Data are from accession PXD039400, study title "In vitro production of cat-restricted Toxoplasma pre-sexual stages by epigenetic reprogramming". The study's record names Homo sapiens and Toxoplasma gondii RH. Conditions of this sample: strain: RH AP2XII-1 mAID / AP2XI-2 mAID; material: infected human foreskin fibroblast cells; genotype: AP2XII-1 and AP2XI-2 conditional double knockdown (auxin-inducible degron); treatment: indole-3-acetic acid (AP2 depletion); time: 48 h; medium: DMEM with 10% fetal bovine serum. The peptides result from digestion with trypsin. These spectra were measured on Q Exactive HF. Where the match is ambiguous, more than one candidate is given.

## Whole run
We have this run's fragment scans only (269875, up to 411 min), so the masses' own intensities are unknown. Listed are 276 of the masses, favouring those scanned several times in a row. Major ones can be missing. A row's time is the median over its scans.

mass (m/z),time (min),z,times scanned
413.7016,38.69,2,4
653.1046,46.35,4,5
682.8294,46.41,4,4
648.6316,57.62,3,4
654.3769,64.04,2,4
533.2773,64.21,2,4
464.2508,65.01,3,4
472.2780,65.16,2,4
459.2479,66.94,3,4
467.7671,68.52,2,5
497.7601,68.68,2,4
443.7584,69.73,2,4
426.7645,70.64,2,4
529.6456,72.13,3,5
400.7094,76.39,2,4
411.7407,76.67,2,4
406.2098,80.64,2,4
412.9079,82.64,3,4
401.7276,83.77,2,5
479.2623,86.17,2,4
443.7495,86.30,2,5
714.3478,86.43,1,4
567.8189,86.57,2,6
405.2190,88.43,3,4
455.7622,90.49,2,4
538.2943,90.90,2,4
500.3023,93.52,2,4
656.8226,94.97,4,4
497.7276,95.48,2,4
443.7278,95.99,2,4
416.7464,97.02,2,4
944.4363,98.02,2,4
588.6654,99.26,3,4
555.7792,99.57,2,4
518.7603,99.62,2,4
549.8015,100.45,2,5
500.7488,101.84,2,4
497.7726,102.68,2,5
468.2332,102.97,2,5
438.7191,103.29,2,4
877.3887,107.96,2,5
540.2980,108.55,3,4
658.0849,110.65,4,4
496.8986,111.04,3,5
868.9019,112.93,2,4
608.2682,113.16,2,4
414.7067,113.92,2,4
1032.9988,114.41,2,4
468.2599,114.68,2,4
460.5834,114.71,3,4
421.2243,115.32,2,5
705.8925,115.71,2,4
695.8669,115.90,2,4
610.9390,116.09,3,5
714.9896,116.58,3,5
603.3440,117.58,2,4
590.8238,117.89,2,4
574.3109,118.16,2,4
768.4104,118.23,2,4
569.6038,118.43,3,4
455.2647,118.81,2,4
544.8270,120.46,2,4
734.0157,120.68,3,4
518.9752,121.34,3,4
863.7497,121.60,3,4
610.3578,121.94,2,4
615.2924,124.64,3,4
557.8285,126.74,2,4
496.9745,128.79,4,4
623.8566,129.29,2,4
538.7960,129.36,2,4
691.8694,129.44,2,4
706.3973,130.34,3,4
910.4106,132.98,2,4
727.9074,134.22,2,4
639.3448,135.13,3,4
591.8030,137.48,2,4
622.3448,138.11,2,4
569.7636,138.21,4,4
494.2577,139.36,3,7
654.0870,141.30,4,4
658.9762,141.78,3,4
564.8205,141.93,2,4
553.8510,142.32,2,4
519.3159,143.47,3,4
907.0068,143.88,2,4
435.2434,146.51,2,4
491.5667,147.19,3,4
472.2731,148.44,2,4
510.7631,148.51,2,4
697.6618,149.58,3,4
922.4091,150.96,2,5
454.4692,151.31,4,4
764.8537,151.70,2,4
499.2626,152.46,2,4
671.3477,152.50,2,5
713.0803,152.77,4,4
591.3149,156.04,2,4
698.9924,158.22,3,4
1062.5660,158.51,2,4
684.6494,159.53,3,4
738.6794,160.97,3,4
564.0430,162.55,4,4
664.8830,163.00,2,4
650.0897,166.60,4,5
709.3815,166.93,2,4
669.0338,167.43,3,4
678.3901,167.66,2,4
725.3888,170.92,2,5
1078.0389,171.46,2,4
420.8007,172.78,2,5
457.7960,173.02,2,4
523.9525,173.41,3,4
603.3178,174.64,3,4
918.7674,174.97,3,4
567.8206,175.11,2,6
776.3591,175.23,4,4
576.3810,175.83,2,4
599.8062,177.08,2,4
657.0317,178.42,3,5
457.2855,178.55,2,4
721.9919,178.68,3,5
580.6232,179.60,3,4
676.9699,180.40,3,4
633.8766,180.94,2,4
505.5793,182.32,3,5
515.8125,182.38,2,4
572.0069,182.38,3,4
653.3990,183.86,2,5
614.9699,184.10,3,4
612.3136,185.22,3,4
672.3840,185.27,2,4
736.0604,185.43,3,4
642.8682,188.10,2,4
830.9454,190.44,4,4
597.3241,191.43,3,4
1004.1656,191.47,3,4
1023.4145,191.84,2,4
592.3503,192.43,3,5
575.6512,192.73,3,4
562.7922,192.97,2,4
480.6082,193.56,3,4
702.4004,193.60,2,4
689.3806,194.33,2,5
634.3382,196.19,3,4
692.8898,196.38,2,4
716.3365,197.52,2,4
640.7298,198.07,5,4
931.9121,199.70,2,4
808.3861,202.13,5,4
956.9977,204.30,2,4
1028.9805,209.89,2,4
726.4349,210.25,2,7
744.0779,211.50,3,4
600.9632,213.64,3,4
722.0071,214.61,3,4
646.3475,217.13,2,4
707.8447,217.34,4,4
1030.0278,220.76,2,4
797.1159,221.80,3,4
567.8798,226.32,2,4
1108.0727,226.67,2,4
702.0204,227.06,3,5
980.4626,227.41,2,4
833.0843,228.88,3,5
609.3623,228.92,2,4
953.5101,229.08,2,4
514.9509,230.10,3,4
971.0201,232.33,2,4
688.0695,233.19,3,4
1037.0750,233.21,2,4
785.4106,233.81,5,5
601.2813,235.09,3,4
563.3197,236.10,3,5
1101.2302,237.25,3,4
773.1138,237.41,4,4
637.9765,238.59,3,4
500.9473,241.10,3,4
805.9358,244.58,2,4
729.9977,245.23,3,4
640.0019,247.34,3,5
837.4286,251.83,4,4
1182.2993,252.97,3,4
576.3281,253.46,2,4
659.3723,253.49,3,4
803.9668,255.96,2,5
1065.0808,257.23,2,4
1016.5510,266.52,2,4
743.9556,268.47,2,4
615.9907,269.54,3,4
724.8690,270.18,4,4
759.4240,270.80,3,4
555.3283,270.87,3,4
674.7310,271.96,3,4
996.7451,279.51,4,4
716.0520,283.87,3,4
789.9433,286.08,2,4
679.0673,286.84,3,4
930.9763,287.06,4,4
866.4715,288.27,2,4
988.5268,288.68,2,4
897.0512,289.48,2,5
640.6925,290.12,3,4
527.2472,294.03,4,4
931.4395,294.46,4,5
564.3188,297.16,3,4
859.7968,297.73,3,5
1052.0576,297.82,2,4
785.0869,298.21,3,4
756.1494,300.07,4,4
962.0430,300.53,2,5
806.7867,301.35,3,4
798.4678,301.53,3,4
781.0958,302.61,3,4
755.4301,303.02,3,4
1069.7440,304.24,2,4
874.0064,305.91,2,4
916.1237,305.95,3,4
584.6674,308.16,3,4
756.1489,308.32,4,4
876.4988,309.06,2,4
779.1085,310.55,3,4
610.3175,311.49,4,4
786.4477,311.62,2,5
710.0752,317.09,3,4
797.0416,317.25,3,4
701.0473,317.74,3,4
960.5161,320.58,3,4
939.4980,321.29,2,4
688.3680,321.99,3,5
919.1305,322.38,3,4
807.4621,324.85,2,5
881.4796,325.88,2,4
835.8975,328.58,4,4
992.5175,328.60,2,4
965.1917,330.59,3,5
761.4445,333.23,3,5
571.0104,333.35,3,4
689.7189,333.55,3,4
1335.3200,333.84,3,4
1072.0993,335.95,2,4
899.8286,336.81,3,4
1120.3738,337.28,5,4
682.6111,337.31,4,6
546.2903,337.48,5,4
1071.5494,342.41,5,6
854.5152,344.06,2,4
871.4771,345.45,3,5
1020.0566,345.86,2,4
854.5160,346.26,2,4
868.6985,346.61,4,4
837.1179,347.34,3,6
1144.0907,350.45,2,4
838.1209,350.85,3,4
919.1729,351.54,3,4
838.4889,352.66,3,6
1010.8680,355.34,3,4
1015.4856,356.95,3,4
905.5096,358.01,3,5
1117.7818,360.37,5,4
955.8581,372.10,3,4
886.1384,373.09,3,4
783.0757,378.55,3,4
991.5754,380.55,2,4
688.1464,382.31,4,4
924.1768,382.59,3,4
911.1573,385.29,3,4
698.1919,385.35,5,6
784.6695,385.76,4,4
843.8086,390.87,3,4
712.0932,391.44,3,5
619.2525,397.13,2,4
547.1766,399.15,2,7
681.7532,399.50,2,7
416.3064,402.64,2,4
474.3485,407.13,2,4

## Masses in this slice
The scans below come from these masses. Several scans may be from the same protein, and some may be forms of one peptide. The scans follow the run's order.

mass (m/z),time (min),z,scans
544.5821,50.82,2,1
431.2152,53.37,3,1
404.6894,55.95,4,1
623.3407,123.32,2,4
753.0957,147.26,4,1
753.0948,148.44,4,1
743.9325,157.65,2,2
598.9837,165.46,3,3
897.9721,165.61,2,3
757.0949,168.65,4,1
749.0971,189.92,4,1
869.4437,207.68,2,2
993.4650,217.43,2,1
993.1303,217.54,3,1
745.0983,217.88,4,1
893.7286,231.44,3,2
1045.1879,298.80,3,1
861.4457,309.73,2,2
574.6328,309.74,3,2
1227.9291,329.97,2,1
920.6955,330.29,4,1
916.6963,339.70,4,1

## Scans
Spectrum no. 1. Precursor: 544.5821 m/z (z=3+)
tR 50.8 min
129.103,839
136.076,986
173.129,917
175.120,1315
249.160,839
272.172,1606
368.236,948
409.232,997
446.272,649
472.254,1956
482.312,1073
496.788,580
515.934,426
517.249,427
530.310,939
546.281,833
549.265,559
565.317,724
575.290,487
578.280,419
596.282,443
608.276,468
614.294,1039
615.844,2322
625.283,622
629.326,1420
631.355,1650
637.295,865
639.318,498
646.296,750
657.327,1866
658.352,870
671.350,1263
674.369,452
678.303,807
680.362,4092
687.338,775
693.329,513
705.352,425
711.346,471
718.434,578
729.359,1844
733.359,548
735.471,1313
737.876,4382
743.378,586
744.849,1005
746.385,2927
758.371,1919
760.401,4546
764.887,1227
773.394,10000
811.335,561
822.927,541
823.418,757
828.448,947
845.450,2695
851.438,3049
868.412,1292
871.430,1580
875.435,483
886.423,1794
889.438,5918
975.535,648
Candidate: LYEEFQEM[Oxidation]HHPR
Est. probability: 0.90
Source protein: Glutamate/leucine/phenylalanine/valine dehydrogenase family protein (TGVEG_249390, A0A125YQU5, Toxoplasma gondii)
Explained peaks: 175.120 y1 +R, 272.172 y2 +P, 409.232 y3 +H, 693.329 y5 +M[Oxidation]H, 678.303 y10^2+, 629.326 y5-64, 758.371 y6-64, 646.296 y10-64^2+, 249.160 a2, 136.076 imm. Y

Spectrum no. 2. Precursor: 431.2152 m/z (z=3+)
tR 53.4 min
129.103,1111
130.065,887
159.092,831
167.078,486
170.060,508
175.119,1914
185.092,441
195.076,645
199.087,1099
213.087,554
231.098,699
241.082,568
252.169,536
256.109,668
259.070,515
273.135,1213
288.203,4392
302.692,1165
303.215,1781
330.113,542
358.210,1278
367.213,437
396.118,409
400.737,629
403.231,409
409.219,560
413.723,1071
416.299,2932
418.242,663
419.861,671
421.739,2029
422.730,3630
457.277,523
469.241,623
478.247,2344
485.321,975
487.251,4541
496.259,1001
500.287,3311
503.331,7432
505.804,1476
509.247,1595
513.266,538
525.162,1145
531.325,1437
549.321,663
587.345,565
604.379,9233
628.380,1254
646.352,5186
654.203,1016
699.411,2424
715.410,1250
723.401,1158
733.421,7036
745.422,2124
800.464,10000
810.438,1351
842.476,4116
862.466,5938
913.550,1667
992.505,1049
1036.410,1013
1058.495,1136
Candidate: NWEEETSLKR
Est. probability: 0.99
Source protein: Glutamate/leucine/phenylalanine/valine dehydrogenase family protein (TGVEG_249390, A0A125YQU5, Toxoplasma gondii)
Explained peaks: 175.119 y1 +R, 303.215 y2 +K, 416.299 y3 +L, 503.331 y4 +S, 252.169 y4^2+, 604.379 y5 +T, 302.692 y5^2+, 733.421 y6 +E, 367.213 y6^2+, 862.466 y7 +E, 496.259 y8^2+ +E, 485.321 y4-18, 715.410 y6-18, 358.210 y6-18^2+, 422.730 y7-18^2+, 487.251 y8-18^2+, 273.135 a2, 213.087 int. ET-18, 231.098 int. ET, 159.092 imm. W
Likely also present: EM[Oxidation]AVPVDLKDR [z=3] - 418.242 y3, 531.325 y4, 646.352 y5, 745.422 y6, 842.476 y7

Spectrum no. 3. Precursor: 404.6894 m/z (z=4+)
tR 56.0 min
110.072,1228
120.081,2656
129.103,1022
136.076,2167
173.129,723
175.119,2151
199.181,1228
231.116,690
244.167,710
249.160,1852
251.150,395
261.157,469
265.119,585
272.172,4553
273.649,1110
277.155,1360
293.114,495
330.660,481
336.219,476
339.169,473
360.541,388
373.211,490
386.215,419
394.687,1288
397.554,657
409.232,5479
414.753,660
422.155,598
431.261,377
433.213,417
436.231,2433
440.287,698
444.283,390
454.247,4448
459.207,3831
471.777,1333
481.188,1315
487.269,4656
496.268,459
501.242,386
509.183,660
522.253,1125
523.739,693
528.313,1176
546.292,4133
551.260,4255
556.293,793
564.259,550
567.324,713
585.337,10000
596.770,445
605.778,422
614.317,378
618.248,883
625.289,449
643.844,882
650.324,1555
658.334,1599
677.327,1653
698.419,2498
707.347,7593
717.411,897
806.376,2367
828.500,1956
Relative to scan 1, this peptide measures about 16.00 Da lighter. Recurring here: that scan's y1, y2 and y3. Shifted by that mass: scan 1's y5 to 677.327.
Candidate: LYEEFQEMHHPR
Est. probability: 0.99
Source protein: Glutamate/leucine/phenylalanine/valine dehydrogenase family protein (TGVEG_249390, A0A125YQU5, Toxoplasma gondii)
Explained peaks: 175.119 y1 +R, 272.172 y2 +P, 409.232 y3 +H, 546.292 y4 +H, 273.649 y4^2+, 677.327 y5 +M, 339.169 y5^2+, 806.376 y6 +E, 605.778 y9^2+ +EFQ, 277.155 b2 +LY, 330.660 y5-17^2+, 394.687 y6-18^2+, 459.207 y7-17^2+, 596.770 y9-18^2+, 249.160 a2, 422.155 int. YEE, 110.072 imm. H, 120.081 imm. F, 136.076 imm. Y

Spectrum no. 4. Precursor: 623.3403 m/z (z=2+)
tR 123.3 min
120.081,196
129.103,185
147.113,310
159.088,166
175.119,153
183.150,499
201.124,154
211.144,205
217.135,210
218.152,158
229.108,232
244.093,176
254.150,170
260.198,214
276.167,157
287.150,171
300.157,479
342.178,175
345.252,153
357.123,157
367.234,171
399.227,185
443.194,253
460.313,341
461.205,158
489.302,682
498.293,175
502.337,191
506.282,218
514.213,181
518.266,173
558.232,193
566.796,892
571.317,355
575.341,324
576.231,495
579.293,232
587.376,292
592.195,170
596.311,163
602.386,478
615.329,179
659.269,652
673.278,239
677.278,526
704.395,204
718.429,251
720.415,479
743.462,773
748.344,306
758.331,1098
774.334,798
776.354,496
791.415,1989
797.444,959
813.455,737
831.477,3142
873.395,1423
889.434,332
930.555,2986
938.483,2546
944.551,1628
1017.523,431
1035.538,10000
Candidate: LPPFSEDTVLK
Est. probability: 0.99
Source protein: Glutamate/leucine/phenylalanine/valine dehydrogenase family protein (TGVEG_249390, A0A125YQU5, Toxoplasma gondii)
Explained peaks: 147.113 y1 +K, 260.198 y2 +L, 460.313 y4 +TV, 575.341 y5 +D, 791.415 y7 +SE, 938.483 y8 +F, 1035.538 y9 +P, 566.796 y10^2+ +P, 211.144 b2 +LP, 129.103 y1-18, 1017.523 y9-18, 183.150 a2, 201.124 int. TV, 461.205 int. PFSE, 576.231 int. PFSED, 677.278 int. PFSEDT, 120.081 imm. F

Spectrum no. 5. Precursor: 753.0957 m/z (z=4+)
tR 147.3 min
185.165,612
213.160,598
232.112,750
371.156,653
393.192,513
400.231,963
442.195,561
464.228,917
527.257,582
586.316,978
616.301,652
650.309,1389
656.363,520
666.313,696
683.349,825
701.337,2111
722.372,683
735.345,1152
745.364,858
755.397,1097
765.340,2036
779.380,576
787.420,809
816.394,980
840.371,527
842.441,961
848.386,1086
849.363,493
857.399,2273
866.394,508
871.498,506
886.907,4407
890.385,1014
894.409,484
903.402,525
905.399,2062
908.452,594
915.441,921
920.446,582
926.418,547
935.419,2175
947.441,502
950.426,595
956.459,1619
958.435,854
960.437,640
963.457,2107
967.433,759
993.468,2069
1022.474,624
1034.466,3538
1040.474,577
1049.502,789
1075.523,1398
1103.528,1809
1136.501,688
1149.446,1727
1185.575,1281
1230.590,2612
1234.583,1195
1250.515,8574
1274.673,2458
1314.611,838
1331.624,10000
Candidate: LGKEEVC[Carbamidomethyl]FLGPDEHTGTGGLM[Oxidation]DWAAM[Oxidation]R
Est. probability: 0.90
Source protein: Glutamate/leucine/phenylalanine/valine dehydrogenase family protein (TGVEG_249390, A0A125YQU5, Toxoplasma gondii)
Explained peaks: 393.192 y3 +AM[Oxidation]R, 464.228 y4 +A, 650.309 y5 +W, 765.340 y6 +D, 890.385 y16^2+, 656.363 b6, 816.394 b7 +C[Carbamidomethyl], 963.457 b8 +F, 1049.502 b20^2+, 400.231 y4-64, 701.337 y6-64, 848.386 b15-17^2+

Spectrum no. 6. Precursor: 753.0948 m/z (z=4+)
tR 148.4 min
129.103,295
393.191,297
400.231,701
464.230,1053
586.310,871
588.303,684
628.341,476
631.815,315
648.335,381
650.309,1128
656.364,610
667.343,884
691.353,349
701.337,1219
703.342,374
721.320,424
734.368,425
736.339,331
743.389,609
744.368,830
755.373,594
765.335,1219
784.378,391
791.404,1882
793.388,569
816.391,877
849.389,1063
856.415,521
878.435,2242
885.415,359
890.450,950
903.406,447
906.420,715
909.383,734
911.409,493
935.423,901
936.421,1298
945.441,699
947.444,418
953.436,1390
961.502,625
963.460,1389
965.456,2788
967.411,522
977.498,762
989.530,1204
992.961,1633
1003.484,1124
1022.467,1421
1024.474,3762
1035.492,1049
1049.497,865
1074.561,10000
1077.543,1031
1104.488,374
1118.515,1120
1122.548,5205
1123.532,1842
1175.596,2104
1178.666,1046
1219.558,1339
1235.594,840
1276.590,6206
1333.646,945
The same precursor as scan 5. Recurring here: that scan's b6, b7, b8, b20^2+, y3, y4, y5 and y6.
Candidate: LGKEEVC[Carbamidomethyl]FLGPDEHTGTGGLM[Oxidation]DWAAM[Oxidation]R
Est. probability: 0.90
Source protein: Glutamate/leucine/phenylalanine/valine dehydrogenase family protein (TGVEG_249390, A0A125YQU5, Toxoplasma gondii)
Explained peaks: 393.191 y3 +AM[Oxidation]R, 464.230 y4 +A, 650.309 y5 +W, 765.335 y6 +D, 967.411 y18^2+, 656.364 b6, 816.391 b7 +C[Carbamidomethyl], 963.460 b8 +F, 885.415 b16^2+, 992.961 b19^2+ +TGG, 1049.497 b20^2+ +L, 849.389 b23^3+ +M[Oxidation]DW, 400.231 y4-64, 586.310 y5-64, 701.337 y6-64, 945.441 b8-18
Likely also present: TKGTDFEEYFLR [z=2] - 856.415 y6, 1003.484 y7, 1118.515 y8, 1219.558 y9, 1276.590 y10

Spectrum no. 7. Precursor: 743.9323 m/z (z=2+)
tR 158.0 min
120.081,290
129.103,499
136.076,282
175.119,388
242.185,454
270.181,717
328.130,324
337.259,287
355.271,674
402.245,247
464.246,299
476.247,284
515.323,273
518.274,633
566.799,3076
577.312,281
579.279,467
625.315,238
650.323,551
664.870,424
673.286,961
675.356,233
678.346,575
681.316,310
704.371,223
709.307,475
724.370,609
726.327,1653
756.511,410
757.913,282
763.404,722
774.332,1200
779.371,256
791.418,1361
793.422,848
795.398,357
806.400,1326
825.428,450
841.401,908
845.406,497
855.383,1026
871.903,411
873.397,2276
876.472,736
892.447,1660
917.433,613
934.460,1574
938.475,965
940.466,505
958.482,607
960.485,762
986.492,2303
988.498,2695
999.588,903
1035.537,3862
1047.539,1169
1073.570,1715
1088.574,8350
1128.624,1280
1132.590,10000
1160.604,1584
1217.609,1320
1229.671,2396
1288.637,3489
Against scan 4, this peptide measures about 241.18 Da heavier. Recurring here: that scan's y7, y8, y9 and y10^2+.
Candidate: LKLPPFSEDTVLK
Est. probability: 0.99
Source protein: Glutamate/leucine/phenylalanine/valine dehydrogenase family protein (TGVEG_249390, A0A125YQU5, Toxoplasma gondii)
Explained peaks: 704.371 y6, 791.418 y7 +S, 938.475 y8 +F, 1035.537 y9 +P, 518.274 y9^2+, 1132.590 y10 +P, 566.799 y10^2+, 242.185 b2 +LK, 355.271 b3 +L, 129.103 y1-18, 337.259 b3-18, 673.286 int. PPFSED, 120.081 imm. F

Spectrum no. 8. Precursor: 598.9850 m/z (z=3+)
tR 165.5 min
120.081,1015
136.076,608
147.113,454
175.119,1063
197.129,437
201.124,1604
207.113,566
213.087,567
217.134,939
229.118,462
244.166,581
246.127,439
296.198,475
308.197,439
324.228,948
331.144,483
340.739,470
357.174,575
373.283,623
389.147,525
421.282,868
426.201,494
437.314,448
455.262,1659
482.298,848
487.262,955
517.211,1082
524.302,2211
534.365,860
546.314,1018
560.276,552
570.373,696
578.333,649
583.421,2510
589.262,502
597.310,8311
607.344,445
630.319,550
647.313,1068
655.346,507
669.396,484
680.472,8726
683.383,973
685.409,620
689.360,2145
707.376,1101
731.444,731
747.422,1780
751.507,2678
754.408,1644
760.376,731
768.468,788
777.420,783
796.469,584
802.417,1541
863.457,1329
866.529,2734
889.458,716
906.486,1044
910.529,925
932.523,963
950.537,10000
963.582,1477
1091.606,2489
Candidate: DIQC[Carbamidomethyl]LDSPDAPPILLK
Est. probability: 0.99
Source protein: Glutamate/leucine/phenylalanine/valine dehydrogenase family protein (TGVEG_249390, A0A125YQU5, Toxoplasma gondii)
Explained peaks: 147.113 y1 +K, 373.283 y3 +LL, 583.421 y5 +PI, 680.472 y6 +P, 340.739 y6^2+, 751.507 y7 +A, 866.529 y8 +D, 963.582 y9 +P, 482.298 y9^2+, 229.118 b2 +DI, 357.174 b3 +Q, 517.211 b4 +C[Carbamidomethyl], 201.124 a2, 308.197 int. PPI, 324.228 int. PIL, 389.147 int. C[Carbamidomethyl]LD, 421.282 int. PPIL, 437.314 int. PILL, 534.365 int. PPILL

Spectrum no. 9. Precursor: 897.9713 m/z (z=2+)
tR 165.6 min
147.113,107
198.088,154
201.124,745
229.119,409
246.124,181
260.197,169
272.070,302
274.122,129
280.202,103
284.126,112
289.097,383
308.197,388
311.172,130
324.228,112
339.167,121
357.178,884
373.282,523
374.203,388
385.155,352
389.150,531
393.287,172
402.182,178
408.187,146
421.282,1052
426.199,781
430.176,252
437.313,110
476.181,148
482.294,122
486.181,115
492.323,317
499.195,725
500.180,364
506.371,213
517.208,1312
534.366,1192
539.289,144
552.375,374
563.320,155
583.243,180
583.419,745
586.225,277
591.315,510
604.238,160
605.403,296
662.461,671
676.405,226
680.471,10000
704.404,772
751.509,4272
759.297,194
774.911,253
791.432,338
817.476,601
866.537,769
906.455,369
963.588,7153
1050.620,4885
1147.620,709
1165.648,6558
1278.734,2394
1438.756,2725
The same neutral mass as scan 8, in a different charge state and at about the same time. Shared peaks include that scan's y1, y3, y5, y6, y7, y8, y9 and y9^2+.
Candidate: DIQC[Carbamidomethyl]LDSPDAPPILLK
Est. probability: 0.99
Source protein: Glutamate/leucine/phenylalanine/valine dehydrogenase family protein (TGVEG_249390, A0A125YQU5, Toxoplasma gondii)
Explained peaks: 147.113 y1 +K, 260.197 y2 +L, 373.282 y3 +L, 583.419 y5 +PI, 680.471 y6 +P, 751.509 y7 +A, 866.537 y8 +D, 963.588 y9 +P, 482.294 y9^2+, 1050.620 y10 +S, 1165.648 y11 +D, 1278.734 y12 +L, 1438.756 y13 +C[Carbamidomethyl], 229.119 b2 +DI, 357.178 b3 +Q, 517.208 b4 +C[Carbamidomethyl], 774.911 y14-18^2+, 339.167 b3-18, 499.195 b4-18, 500.180 b4-17, 201.124 a2, 274.122 int. C[Carbamidomethyl]L, 284.126 int. PDA, 289.097 int. QC[Carbamidomethyl], 308.197 int. PPI, 324.228 int. PIL, 389.150 int. C[Carbamidomethyl]LD, 402.182 int. IQC[Carbamidomethyl], 421.282 int. PPIL, 437.313 int. PILL, 476.181 int. C[Carbamidomethyl]LDS, 534.366 int. PPILL, 591.315 int. PDAPPI

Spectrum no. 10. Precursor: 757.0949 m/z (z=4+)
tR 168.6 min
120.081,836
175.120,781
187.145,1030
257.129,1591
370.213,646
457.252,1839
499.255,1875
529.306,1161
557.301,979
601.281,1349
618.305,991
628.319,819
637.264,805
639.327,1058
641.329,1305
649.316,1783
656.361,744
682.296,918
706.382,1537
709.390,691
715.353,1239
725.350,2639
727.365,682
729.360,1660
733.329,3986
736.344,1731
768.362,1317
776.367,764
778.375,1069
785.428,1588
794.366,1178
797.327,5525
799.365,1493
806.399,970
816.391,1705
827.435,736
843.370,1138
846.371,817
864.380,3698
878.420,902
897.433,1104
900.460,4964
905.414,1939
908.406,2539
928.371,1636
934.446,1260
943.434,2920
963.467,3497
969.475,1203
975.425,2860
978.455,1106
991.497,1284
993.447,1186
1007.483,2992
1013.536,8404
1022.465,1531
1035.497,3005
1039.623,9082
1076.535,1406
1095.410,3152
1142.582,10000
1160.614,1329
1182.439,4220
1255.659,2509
Candidate: LGKEEVC[Carbamidomethyl]FLGPDEHTGTGGLMDW[Dioxidation]AAM[Oxidation]R
Est. probability: 0.40
Other candidates: other (0.60)
Source protein: Glutamate/leucine/phenylalanine/valine dehydrogenase family protein (TGVEG_249390, A0A125YQU5, Toxoplasma gondii), if the peptide is right
Explained peaks: 175.120 y1 +R, 682.296 y5, 797.327 y6 +D, 928.371 y7 +M, 975.425 y18^2+, 557.301 b5, 656.361 b6 +V, 816.391 b7 +C[Carbamidomethyl], 963.467 b8 +F, 1076.535 b9 +L, 618.305 y5-64, 733.329 y6-64, 639.327 b6-17, 799.365 b7-17, 120.081 imm. F

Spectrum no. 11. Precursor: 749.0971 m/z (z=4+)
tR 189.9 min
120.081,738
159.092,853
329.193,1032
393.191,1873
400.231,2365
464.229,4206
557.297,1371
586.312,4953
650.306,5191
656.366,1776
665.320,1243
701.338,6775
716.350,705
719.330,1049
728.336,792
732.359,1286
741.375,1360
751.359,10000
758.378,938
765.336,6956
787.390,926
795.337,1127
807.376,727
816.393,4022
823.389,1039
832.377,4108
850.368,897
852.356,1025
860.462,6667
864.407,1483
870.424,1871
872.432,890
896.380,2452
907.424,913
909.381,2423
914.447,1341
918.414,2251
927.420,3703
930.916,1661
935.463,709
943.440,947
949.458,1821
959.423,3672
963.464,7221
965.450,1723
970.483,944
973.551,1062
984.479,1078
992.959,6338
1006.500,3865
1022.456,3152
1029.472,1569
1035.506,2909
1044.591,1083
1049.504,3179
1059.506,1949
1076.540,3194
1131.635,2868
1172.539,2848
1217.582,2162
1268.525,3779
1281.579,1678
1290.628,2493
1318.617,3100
Against scan 6, the neutral mass is about 15.99 Da lighter. Shared peaks include scan 6's b7, b8, b19^2+, b20^2+, y3, y4, y5 and y6. Shifted by that mass, divided by the ion's charge: that scan's y18^2+ to 959.423.
Candidate: LGKEEVC[Carbamidomethyl]FLGPDEHTGTGGLMDWAAM[Oxidation]R
Est. probability: 0.99
Source protein: Glutamate/leucine/phenylalanine/valine dehydrogenase family protein (TGVEG_249390, A0A125YQU5, Toxoplasma gondii)
Explained peaks: 393.191 y3 +AM[Oxidation]R, 464.229 y4 +A, 650.306 y5 +W, 765.336 y6 +D, 896.380 y7 +M, 1281.579 y12, 930.916 y17^2+, 959.423 y18^2+ +G, 557.297 b5, 656.366 b6 +V, 816.393 b7 +C[Carbamidomethyl], 963.464 b8 +F, 1076.540 b9 +L, 992.959 b19^2+, 1049.504 b20^2+ +L, 1172.539 b22^2+ +MD, 329.193 y3-64, 400.231 y4-64, 586.312 y5-64, 701.338 y6-64, 832.377 y7-64, 1217.582 y12-64, 1059.506 b9-17, 927.420 b17-17^2+, 935.463 a8, 120.081 imm. F, 159.092 imm. W

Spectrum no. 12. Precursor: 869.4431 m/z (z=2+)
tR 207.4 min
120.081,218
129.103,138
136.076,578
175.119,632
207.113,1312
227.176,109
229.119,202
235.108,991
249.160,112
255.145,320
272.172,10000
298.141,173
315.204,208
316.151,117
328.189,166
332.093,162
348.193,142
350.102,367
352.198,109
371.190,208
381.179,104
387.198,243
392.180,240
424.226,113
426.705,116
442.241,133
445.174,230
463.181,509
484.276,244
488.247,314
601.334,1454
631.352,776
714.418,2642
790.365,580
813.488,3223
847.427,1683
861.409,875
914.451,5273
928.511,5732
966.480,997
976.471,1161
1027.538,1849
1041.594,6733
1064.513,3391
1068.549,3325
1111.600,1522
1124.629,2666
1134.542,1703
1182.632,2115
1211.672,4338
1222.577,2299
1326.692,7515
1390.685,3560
Candidate: AYIDSM[Oxidation]LDVLLTDPR
Est. probability: 0.99
Source protein: Glutamate/leucine/phenylalanine/valine dehydrogenase family protein (TGVEG_249390, A0A125YQU5, Toxoplasma gondii)
Explained peaks: 175.119 y1 +R, 272.172 y2 +P, 387.198 y3 +D, 488.247 y4 +T, 601.334 y5 +L, 714.418 y6 +L, 813.488 y7 +V, 928.511 y8 +D, 1041.594 y9 +L, 1390.685 y12 +DSM[Oxidation], 235.108 b2 +AY, 348.193 b3 +I, 255.145 y2-17, 1124.629 y10-64, 1211.672 y11-64, 1326.692 y12-64, 207.113 a2, 227.176 int. LL, 229.119 int. ID, 298.141 int. IDS-18, 316.151 int. IDS, 328.189 int. LDV, 332.093 int. DSM[Oxidation]-18, 350.102 int. DSM[Oxidation], 392.180 int. YID, 136.076 imm. Y
Likely also present: VAAEIEKEVAALSASASESESAQLGR [z=3] - 371.190 b4, 484.276 b5, 631.352 y6, 847.427 y8, 976.471 y9, 1111.600 b11, 1134.542 y11

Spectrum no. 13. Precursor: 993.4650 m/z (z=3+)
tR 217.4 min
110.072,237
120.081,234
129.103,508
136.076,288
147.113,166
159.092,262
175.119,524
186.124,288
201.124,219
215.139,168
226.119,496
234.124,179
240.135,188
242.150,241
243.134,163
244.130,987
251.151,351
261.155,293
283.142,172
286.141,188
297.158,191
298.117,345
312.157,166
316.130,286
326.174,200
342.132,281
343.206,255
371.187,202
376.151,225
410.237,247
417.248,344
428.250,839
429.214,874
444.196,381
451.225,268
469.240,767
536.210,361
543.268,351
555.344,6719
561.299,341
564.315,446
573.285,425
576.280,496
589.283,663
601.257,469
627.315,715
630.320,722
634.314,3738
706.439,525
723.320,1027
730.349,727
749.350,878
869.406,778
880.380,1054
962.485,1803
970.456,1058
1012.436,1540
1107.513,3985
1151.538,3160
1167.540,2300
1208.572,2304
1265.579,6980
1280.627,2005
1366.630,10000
Candidate: LGKEEVC[Carbamidomethyl]FLGPDEHTGTGGLMDWAAMR as its M+1 isotope
Est. probability: 0.90
Source protein: Glutamate/leucine/phenylalanine/valine dehydrogenase family protein (TGVEG_249390, A0A125YQU5, Toxoplasma gondii)
Explained peaks: 175.119 y1 +R, 634.314 y5, 749.350 y6 +D, 880.380 y7 +M, 1107.513 y10 +GGL, 1208.572 y11 +T, 1265.579 y12 +G, 1366.630 y13 +T, 428.250 b4, 410.237 b4-18, 186.124 int. GK, 342.132 int. PDE, 110.072 imm. H, 120.081 imm. F, 159.092 imm. W

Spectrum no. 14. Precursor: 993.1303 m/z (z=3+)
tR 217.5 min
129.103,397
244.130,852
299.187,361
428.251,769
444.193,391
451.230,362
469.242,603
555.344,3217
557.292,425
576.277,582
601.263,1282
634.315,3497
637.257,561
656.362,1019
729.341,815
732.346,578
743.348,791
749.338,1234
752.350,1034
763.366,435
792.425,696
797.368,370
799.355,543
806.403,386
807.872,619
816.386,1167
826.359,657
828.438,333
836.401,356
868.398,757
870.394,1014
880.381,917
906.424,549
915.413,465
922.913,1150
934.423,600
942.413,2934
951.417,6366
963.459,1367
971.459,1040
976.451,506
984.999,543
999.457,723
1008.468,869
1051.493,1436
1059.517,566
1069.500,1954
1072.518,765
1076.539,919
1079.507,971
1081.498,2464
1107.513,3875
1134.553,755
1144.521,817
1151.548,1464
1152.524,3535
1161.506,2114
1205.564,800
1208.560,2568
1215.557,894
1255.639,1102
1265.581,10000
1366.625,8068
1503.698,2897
Compared with scan 11, the neutral mass is about 15.99 Da lighter. Shared peaks include scan 11's b5, b6, b7, b8 and b9. Shifted by that mass, divided by the ion's charge: scan 11's y5 to 634.315, y6 to 749.338, y7 to 880.381, y12 to 1265.581, y17^2+ to 922.913.
Candidate: LGKEEVC[Carbamidomethyl]FLGPDEHTGTGGLMDWAAMR
Est. probability: 0.99
Source protein: Glutamate/leucine/phenylalanine/valine dehydrogenase family protein (TGVEG_249390, A0A125YQU5, Toxoplasma gondii)
Explained peaks: 634.315 y5, 749.338 y6 +D, 880.381 y7 +M, 1107.513 y10 +GGL, 1208.560 y11 +T, 1265.581 y12 +G, 1366.625 y13 +T, 1503.698 y14 +H, 752.350 y14^2+, 922.913 y17^2+ +PDE, 951.417 y18^2+ +G, 1081.498 y20^2+ +FL, 1161.506 y21^2+ +C[Carbamidomethyl], 428.251 b4, 557.292 b5 +E, 656.362 b6 +V, 816.386 b7 +C[Carbamidomethyl], 963.459 b8 +F, 1076.539 b9 +L, 976.451 y8-17, 743.348 y14-18^2+, 807.872 y15-18^2+, 942.413 y18-18^2+, 999.457 y19-17^2+, 1152.524 y21-18^2+, 799.355 b7-17, 1059.517 b9-17, 729.341 b13-17^2+, 797.368 b14-18^2+, 637.257 int. PDEHTG

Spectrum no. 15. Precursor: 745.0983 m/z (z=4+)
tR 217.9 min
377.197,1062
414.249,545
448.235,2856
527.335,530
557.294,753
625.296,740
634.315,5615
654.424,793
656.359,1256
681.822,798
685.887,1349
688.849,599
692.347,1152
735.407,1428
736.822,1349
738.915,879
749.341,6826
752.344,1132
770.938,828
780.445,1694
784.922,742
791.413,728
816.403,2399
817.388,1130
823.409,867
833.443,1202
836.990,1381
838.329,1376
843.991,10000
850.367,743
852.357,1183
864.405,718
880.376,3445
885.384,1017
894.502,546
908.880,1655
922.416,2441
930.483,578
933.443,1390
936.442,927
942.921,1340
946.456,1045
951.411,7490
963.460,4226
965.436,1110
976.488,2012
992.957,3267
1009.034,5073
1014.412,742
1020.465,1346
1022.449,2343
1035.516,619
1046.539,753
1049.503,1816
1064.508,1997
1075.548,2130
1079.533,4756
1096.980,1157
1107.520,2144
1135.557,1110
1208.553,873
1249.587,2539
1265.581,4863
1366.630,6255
The same neutral mass as scan 14, at another charge and at about the same time. The peaks in common include scan 14's y6, y7, y10, y11, y12, y13, y14^2+ and y18^2+.
Candidate: LGKEEVC[Carbamidomethyl]FLGPDEHTGTGGLMDWAAMR
Est. probability: 0.99
Source protein: Glutamate/leucine/phenylalanine/valine dehydrogenase family protein (TGVEG_249390, A0A125YQU5, Toxoplasma gondii)
Explained peaks: 377.197 y3 +AMR, 448.235 y4 +A, 634.315 y5 +W, 749.341 y6 +D, 880.376 y7 +M, 1107.520 y10 +GGL, 1208.553 y11 +T, 1265.581 y12 +G, 1366.630 y13 +T, 752.344 y14^2+ +H, 951.411 y18^2+, 936.442 y25^3+, 557.294 b5, 656.359 b6 +V, 816.403 b7 +C[Carbamidomethyl], 963.460 b8 +F, 992.957 b19^2+, 1049.503 b20^2+ +L, 942.921 y18-17^2+

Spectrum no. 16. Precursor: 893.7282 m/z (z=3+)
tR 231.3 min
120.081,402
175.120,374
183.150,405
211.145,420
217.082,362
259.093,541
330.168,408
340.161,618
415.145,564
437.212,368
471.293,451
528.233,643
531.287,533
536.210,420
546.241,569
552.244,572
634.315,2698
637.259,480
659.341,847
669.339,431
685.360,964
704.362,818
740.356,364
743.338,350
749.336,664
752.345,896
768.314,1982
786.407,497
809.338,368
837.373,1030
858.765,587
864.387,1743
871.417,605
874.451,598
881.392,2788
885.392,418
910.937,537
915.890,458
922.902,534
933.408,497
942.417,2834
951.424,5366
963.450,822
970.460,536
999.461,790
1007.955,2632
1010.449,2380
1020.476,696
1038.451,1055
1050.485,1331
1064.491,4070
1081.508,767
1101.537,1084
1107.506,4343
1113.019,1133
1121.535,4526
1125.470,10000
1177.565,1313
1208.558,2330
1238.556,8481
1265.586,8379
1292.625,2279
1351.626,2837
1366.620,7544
Compared with scan 15, the neutral mass is about 298.20 Da lighter. The peaks in common include scan 15's y5, y6, y10, y11, y12, y13, y14^2+ and y18^2+. Shifted by that mass: that scan's b5 to 259.093 (b2 here).
Candidate: EEVC[Carbamidomethyl]FLGPDEHTGTGGLMDWAAMR
Est. probability: 0.99
Source protein: Glutamate/leucine/phenylalanine/valine dehydrogenase family protein (TGVEG_249390, A0A125YQU5, Toxoplasma gondii)
Explained peaks: 175.120 y1 +R, 634.315 y5, 749.336 y6 +D, 1050.485 y9 +GLM, 1107.506 y10 +G, 1208.558 y11 +T, 1265.586 y12 +G, 1366.620 y13 +T, 752.345 y14^2+ +H, 922.902 y17^2+ +PDE, 951.424 y18^2+ +G, 1007.955 y19^2+ +L, 1081.508 y20^2+ +F, 259.093 b2 +EE, 743.338 y14-18^2+, 942.417 y18-18^2+, 999.461 y19-17^2+, 330.168 a3, 637.259 int. PDEHTG, 120.081 imm. F
Likely also present: SESELIDELSEDFDR [z=2] - 217.082 b2, 437.212 y3, 546.241 b5, 552.244 y4, 768.314 y6, 1010.449 y8, 1125.470 y9, 1238.556 y10

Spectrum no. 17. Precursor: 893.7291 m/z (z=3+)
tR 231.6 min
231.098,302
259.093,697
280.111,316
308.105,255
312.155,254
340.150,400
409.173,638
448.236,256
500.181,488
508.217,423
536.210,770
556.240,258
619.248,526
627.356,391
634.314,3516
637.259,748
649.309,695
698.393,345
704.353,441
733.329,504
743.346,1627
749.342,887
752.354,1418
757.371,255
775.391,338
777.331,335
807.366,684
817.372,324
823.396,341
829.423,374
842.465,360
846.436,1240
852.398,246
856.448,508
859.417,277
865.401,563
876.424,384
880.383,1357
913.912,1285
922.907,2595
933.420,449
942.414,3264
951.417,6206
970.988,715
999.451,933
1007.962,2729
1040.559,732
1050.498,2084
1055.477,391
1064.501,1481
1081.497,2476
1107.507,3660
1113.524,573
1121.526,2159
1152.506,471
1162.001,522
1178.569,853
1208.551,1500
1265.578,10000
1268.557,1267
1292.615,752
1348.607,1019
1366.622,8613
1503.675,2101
Same precursor as scan 16 and at about the same time. The peaks in common include scan 16's y11, y12, y13, y14^2+, y17^2+, y18^2+, y19^2+ and y20^2+.
Candidate: EEVC[Carbamidomethyl]FLGPDEHTGTGGLMDWAAMR
Est. probability: 0.99
Source protein: Glutamate/leucine/phenylalanine/valine dehydrogenase family protein (TGVEG_249390, A0A125YQU5, Toxoplasma gondii)
Explained peaks: 448.236 y4, 634.314 y5 +W, 749.342 y6 +D, 880.383 y7 +M, 1050.498 y9 +GL, 1107.507 y10 +G, 1208.551 y11 +T, 1265.578 y12 +G, 1366.622 y13 +T, 1503.675 y14 +H, 752.354 y14^2+, 922.907 y17^2+ +PDE, 951.417 y18^2+ +G, 1007.962 y19^2+ +L, 1081.497 y20^2+ +F, 259.093 b2 +EE, 1348.607 y13-18, 743.346 y14-18^2+, 913.912 y17-18^2+, 942.414 y18-18^2+, 999.451 y19-17^2+, 1152.506 y21-18^2+, 340.150 b3-18, 500.181 b4-18, 231.098 a2, 280.111 int. C[Carbamidomethyl]F-28, 308.105 int. C[Carbamidomethyl]F, 637.259 int. PDEHTG

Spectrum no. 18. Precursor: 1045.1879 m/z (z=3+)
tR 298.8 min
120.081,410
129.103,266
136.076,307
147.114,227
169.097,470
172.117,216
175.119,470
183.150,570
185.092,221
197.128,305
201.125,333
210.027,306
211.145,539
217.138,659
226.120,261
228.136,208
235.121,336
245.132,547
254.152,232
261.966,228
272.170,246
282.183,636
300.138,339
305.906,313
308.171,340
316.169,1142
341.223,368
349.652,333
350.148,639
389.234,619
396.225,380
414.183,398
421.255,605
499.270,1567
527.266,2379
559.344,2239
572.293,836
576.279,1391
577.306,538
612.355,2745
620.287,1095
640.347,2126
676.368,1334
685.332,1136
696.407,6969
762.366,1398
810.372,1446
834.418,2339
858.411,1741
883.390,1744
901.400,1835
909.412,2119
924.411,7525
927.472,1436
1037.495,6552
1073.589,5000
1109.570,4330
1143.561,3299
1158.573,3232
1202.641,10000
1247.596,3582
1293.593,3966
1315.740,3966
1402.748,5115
Candidate: LPAMGGIPHDTYGM[Oxidation]TTASIETYIHGILEK as its M+1 isotope
Est. probability: 0.90
Source protein: Glutamate/leucine/phenylalanine/valine dehydrogenase family protein (TGVEG_249390, A0A125YQU5, Toxoplasma gondii)
Explained peaks: 147.114 y1 +K, 389.234 y3 +LE, 559.344 y5 +GI, 696.407 y6 +H, 1073.589 y9 +TYI, 1202.641 y10 +E, 1315.740 y11 +I, 1402.748 y12 +S, 211.145 b2 +LP, 282.183 b3 +A, 527.266 b6 +MGG, 640.347 b7 +I, 909.412 b18^2+, 129.103 y1-18, 183.150 a2, 499.270 a6, 612.355 a7, 228.136 int. GGI, 300.138 int. PAM, 308.171 int. IHG, 350.148 int. PHD, 414.183 int. PAMGG, 421.255 int. IHGI, 136.076 imm. Y

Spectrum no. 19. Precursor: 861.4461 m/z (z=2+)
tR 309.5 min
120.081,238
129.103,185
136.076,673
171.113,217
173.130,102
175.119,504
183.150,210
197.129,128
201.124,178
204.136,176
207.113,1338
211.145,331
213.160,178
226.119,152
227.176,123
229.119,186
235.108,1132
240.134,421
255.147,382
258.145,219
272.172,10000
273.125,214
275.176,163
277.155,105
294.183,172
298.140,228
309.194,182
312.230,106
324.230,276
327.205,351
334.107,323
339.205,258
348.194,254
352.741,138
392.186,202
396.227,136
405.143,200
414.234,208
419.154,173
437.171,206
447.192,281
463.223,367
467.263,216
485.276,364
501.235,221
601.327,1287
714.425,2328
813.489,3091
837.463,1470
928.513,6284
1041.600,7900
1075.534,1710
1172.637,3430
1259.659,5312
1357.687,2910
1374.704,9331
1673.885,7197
Compared with scan 12, this peptide measures about 15.99 Da lighter. Recurring here: that scan's b3, y1, y2, y5, y6, y7, y8 and y9. Shifted by that mass: that scan's y12 to 1374.704.
Candidate: AYIDSMLDVLLTDPR
Est. probability: 0.99
Source protein: Glutamate/leucine/phenylalanine/valine dehydrogenase family protein (TGVEG_249390, A0A125YQU5, Toxoplasma gondii)
Explained peaks: 175.119 y1 +R, 272.172 y2 +P, 601.327 y5 +LTD, 714.425 y6 +L, 813.489 y7 +V, 928.513 y8 +D, 1041.600 y9 +L, 1172.637 y10 +M, 1259.659 y11 +S, 1374.704 y12 +D, 235.108 b2 +AY, 348.194 b3 +I, 463.223 b4 +D, 255.147 y2-17, 1357.687 y12-17, 207.113 a2, 201.124 int. ID-28, 213.160 int. VL, 227.176 int. LL, 229.119 int. ID, 277.155 int. YI, 334.107 int. DSM, 392.186 int. YID, 447.192 int. IDSM, 136.076 imm. Y

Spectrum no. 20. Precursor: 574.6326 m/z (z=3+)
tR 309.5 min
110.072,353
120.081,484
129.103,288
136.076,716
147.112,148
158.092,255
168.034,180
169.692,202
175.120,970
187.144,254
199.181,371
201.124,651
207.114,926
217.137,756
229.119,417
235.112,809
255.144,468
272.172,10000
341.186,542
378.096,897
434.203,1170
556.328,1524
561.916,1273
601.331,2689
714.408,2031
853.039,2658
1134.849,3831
Same neutral mass as scan 19, at another charge and at about the same time. Shared peaks include that scan's y1, y2 and y5.
Candidate: AYIDSMLDVLLTDPR
Est. probability: 0.90
Source protein: Glutamate/leucine/phenylalanine/valine dehydrogenase family protein (TGVEG_249390, A0A125YQU5, Toxoplasma gondii)
Explained peaks: 175.120 y1 +R, 272.172 y2 +P, 601.331 y5 +LTD, 158.092 y1-17, 255.144 y2-17, 207.114 a2, 201.124 int. ID-28, 229.119 int. ID, 136.076 imm. Y

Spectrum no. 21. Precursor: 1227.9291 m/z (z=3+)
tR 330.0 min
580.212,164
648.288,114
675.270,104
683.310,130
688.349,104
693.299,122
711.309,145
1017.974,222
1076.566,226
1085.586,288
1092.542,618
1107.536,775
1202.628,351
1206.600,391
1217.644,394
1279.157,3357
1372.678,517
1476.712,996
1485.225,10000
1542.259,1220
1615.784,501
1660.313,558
Candidate: M[Oxidation]DTSFLPEADYPERPYAILFTVGTNFTGFHAR as its M+2 isotope
Est. probability: 0.60
Other candidates: other (0.40)
Source protein: Glutamate/leucine/phenylalanine/valine dehydrogenase family protein (TGVEG_249390, A0A125YQU5, Toxoplasma gondii), if the peptide is right
Explained peaks: 688.349 y6, 1107.536 y10, 1206.600 y11 +V, 1279.157 y22^2+, 1485.225 y26^2+, 711.309 b6, 1476.712 y26-17^2+, 580.212 b5-18, 693.299 b6-18, 683.310 a6

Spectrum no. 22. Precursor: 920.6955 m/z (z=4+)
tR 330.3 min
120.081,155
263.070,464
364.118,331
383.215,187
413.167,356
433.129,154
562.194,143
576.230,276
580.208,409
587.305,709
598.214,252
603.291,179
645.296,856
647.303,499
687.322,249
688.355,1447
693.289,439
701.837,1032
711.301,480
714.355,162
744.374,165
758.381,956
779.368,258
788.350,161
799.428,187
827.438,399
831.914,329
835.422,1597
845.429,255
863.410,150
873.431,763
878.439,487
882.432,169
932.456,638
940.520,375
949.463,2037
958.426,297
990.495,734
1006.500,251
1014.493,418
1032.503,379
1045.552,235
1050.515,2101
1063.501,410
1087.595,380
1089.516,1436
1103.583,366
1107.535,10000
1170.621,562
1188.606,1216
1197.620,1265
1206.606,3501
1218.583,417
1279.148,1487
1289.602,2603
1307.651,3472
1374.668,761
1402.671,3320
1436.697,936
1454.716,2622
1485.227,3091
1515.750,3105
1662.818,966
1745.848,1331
Candidate: M[Oxidation]DTSFLPEADYPERPYAILFTVGTNFTGFHAR
Est. probability: 0.99
Source protein: Glutamate/leucine/phenylalanine/valine dehydrogenase family protein (TGVEG_249390, A0A125YQU5, Toxoplasma gondii)
Explained peaks: 383.215 y3 +HAR, 587.305 y5 +GF, 688.355 y6 +T, 835.422 y7 +F, 949.463 y8 +N, 1050.515 y9 +T, 1107.535 y10 +G, 1206.606 y11 +V, 1307.651 y12 +T, 1454.716 y13 +F, 1197.620 y21^2+, 1279.148 y22^2+ +Y, 1436.697 y25^2+ +EAD, 1485.227 y26^2+ +P, 990.495 y26^3+, 263.070 b2 +M[Oxidation]D, 364.118 b3 +T, 598.214 b5 +SF, 711.301 b6 +L, 1032.503 y9-18, 1089.516 y10-18, 580.208 b5-18, 647.303 b6-64, 693.289 b6-18, 413.167 int. PEAD, 576.230 int. PEADY, 714.355 int. PERPYA, 120.081 imm. F

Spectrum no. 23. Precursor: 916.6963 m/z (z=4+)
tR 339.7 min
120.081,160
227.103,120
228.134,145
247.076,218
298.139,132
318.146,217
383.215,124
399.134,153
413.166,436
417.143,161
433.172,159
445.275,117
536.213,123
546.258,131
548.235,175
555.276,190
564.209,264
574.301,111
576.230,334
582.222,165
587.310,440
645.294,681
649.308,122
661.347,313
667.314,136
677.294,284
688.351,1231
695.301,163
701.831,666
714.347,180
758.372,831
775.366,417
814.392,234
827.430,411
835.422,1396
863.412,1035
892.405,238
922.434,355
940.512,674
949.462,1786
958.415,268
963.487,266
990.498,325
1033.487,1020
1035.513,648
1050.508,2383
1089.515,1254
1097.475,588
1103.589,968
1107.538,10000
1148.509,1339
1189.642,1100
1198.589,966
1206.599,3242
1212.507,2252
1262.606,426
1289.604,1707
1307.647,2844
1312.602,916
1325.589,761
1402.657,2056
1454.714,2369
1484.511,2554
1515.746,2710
Against scan 22, the neutral mass is about 16.00 Da lighter. The peaks in common include that scan's y7, y8, y9, y10, y11, y12, y13 and y26^3+. Shifted by that mass: scan 22's b2 to 247.076, b5 to 582.222, b6 to 695.301.
Candidate: MDTSFLPEADYPERPYAILFTVGTNFTGFHAR
Est. probability: 0.90
Source protein: Glutamate/leucine/phenylalanine/valine dehydrogenase family protein (TGVEG_249390, A0A125YQU5, Toxoplasma gondii)
Explained peaks: 383.215 y3 +HAR, 587.310 y5 +GF, 688.351 y6 +T, 835.422 y7 +F, 949.462 y8 +N, 1050.508 y9 +T, 1107.538 y10 +G, 1206.599 y11 +V, 1307.647 y12 +T, 1454.714 y13 +F, 990.498 y26^3+, 247.076 b2 +MD, 582.222 b5 +TSF, 695.301 b6 +L, 1033.487 y9-17, 1089.515 y10-18, 417.143 b4-18, 564.209 b5-18, 677.294 b6-18, 667.314 a6, 227.103 int. PE, 298.139 int. PEA, 413.166 int. PEAD, 576.230 int. PEADY, 120.081 imm. F

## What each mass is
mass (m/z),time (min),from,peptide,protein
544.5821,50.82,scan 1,LYEEFQEM[Oxidation]HHPR,Glutamate/leucine/phenylalanine/valine dehydrogenase family protein (A0A125YQU5)
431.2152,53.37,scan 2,NWEEETSLKR,Glutamate/leucine/phenylalanine/valine dehydrogenase family protein (A0A125YQU5)
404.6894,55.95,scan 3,LYEEFQEMHHPR,Glutamate/leucine/phenylalanine/valine dehydrogenase family protein (A0A125YQU5)
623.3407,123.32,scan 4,LPPFSEDTVLK,Glutamate/leucine/phenylalanine/valine dehydrogenase family protein (A0A125YQU5)
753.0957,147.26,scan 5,LGKEEVC[Carbamidomethyl]FLGPDEHTGTGGLM[Oxidation]DWAAM[Oxidation]R,Glutamate/leucine/phenylalanine/valine dehydrogenase family protein (A0A125YQU5)
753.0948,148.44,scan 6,LGKEEVC[Carbamidomethyl]FLGPDEHTGTGGLM[Oxidation]DWAAM[Oxidation]R,Glutamate/leucine/phenylalanine/valine dehydrogenase family protein (A0A125YQU5)
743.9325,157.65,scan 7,LKLPPFSEDTVLK,Glutamate/leucine/phenylalanine/valine dehydrogenase family protein (A0A125YQU5)
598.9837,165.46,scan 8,DIQC[Carbamidomethyl]LDSPDAPPILLK,Glutamate/leucine/phenylalanine/valine dehydrogenase family protein (A0A125YQU5)
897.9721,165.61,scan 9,DIQC[Carbamidomethyl]LDSPDAPPILLK,Glutamate/leucine/phenylalanine/valine dehydrogenase family protein (A0A125YQU5)
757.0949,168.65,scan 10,LGKEEVC[Carbamidomethyl]FLGPDEHTGTGGLMDW[Dioxidation]AAM[Oxidation]R (only a guess),"Glutamate/leucine/phenylalanine/valine dehydrogenase family protein (A0A125YQU5), if the peptide is right"
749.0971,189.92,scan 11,LGKEEVC[Carbamidomethyl]FLGPDEHTGTGGLMDWAAM[Oxidation]R,Glutamate/leucine/phenylalanine/valine dehydrogenase family protein (A0A125YQU5)
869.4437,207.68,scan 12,AYIDSM[Oxidation]LDVLLTDPR,Glutamate/leucine/phenylalanine/valine dehydrogenase family protein (A0A125YQU5)
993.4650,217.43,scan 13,LGKEEVC[Carbamidomethyl]FLGPDEHTGTGGLMDWAAMR as its M+1 isotope,Glutamate/leucine/phenylalanine/valine dehydrogenase family protein (A0A125YQU5)
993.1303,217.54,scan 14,LGKEEVC[Carbamidomethyl]FLGPDEHTGTGGLMDWAAMR,Glutamate/leucine/phenylalanine/valine dehydrogenase family protein (A0A125YQU5)
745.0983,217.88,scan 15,LGKEEVC[Carbamidomethyl]FLGPDEHTGTGGLMDWAAMR,Glutamate/leucine/phenylalanine/valine dehydrogenase family protein (A0A125YQU5)
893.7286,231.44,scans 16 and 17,EEVC[Carbamidomethyl]FLGPDEHTGTGGLMDWAAMR,Glutamate/leucine/phenylalanine/valine dehydrogenase family protein (A0A125YQU5)
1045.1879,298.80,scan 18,LPAMGGIPHDTYGM[Oxidation]TTASIETYIHGILEK as its M+1 isotope,Glutamate/leucine/phenylalanine/valine dehydrogenase family protein (A0A125YQU5)
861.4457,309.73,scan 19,AYIDSMLDVLLTDPR,Glutamate/leucine/phenylalanine/valine dehydrogenase family protein (A0A125YQU5)
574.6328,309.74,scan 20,AYIDSMLDVLLTDPR,Glutamate/leucine/phenylalanine/valine dehydrogenase family protein (A0A125YQU5)
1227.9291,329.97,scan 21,M[Oxidation]DTSFLPEADYPERPYAILFTVGTNFTGFHAR as its M+2 isotope (uncertain),"Glutamate/leucine/phenylalanine/valine dehydrogenase family protein (A0A125YQU5), if the peptide is right"
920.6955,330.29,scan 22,M[Oxidation]DTSFLPEADYPERPYAILFTVGTNFTGFHAR,Glutamate/leucine/phenylalanine/valine dehydrogenase family protein (A0A125YQU5)
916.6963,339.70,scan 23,MDTSFLPEADYPERPYAILFTVGTNFTGFHAR,Glutamate/leucine/phenylalanine/valine dehydrogenase family protein (A0A125YQU5)

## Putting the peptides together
- Scans 1, 2, 3, 4, 5, 6, 7, 8, 9, 11, 12, 13, 14, 15, 16, 17, 18, 19, 20, 22 and 23: 10 peptides of Glutamate/leucine/phenylalanine/valine dehydrogenase family protein (TGVEG_249390, A0A125YQU5, Toxoplasma gondii). These scans cover residues 554-566, 578-589, 600-625, 650-681, 756-770, 775-801 and 818-846 of its 1206 residues. Scans 10 and 21 may belong here too.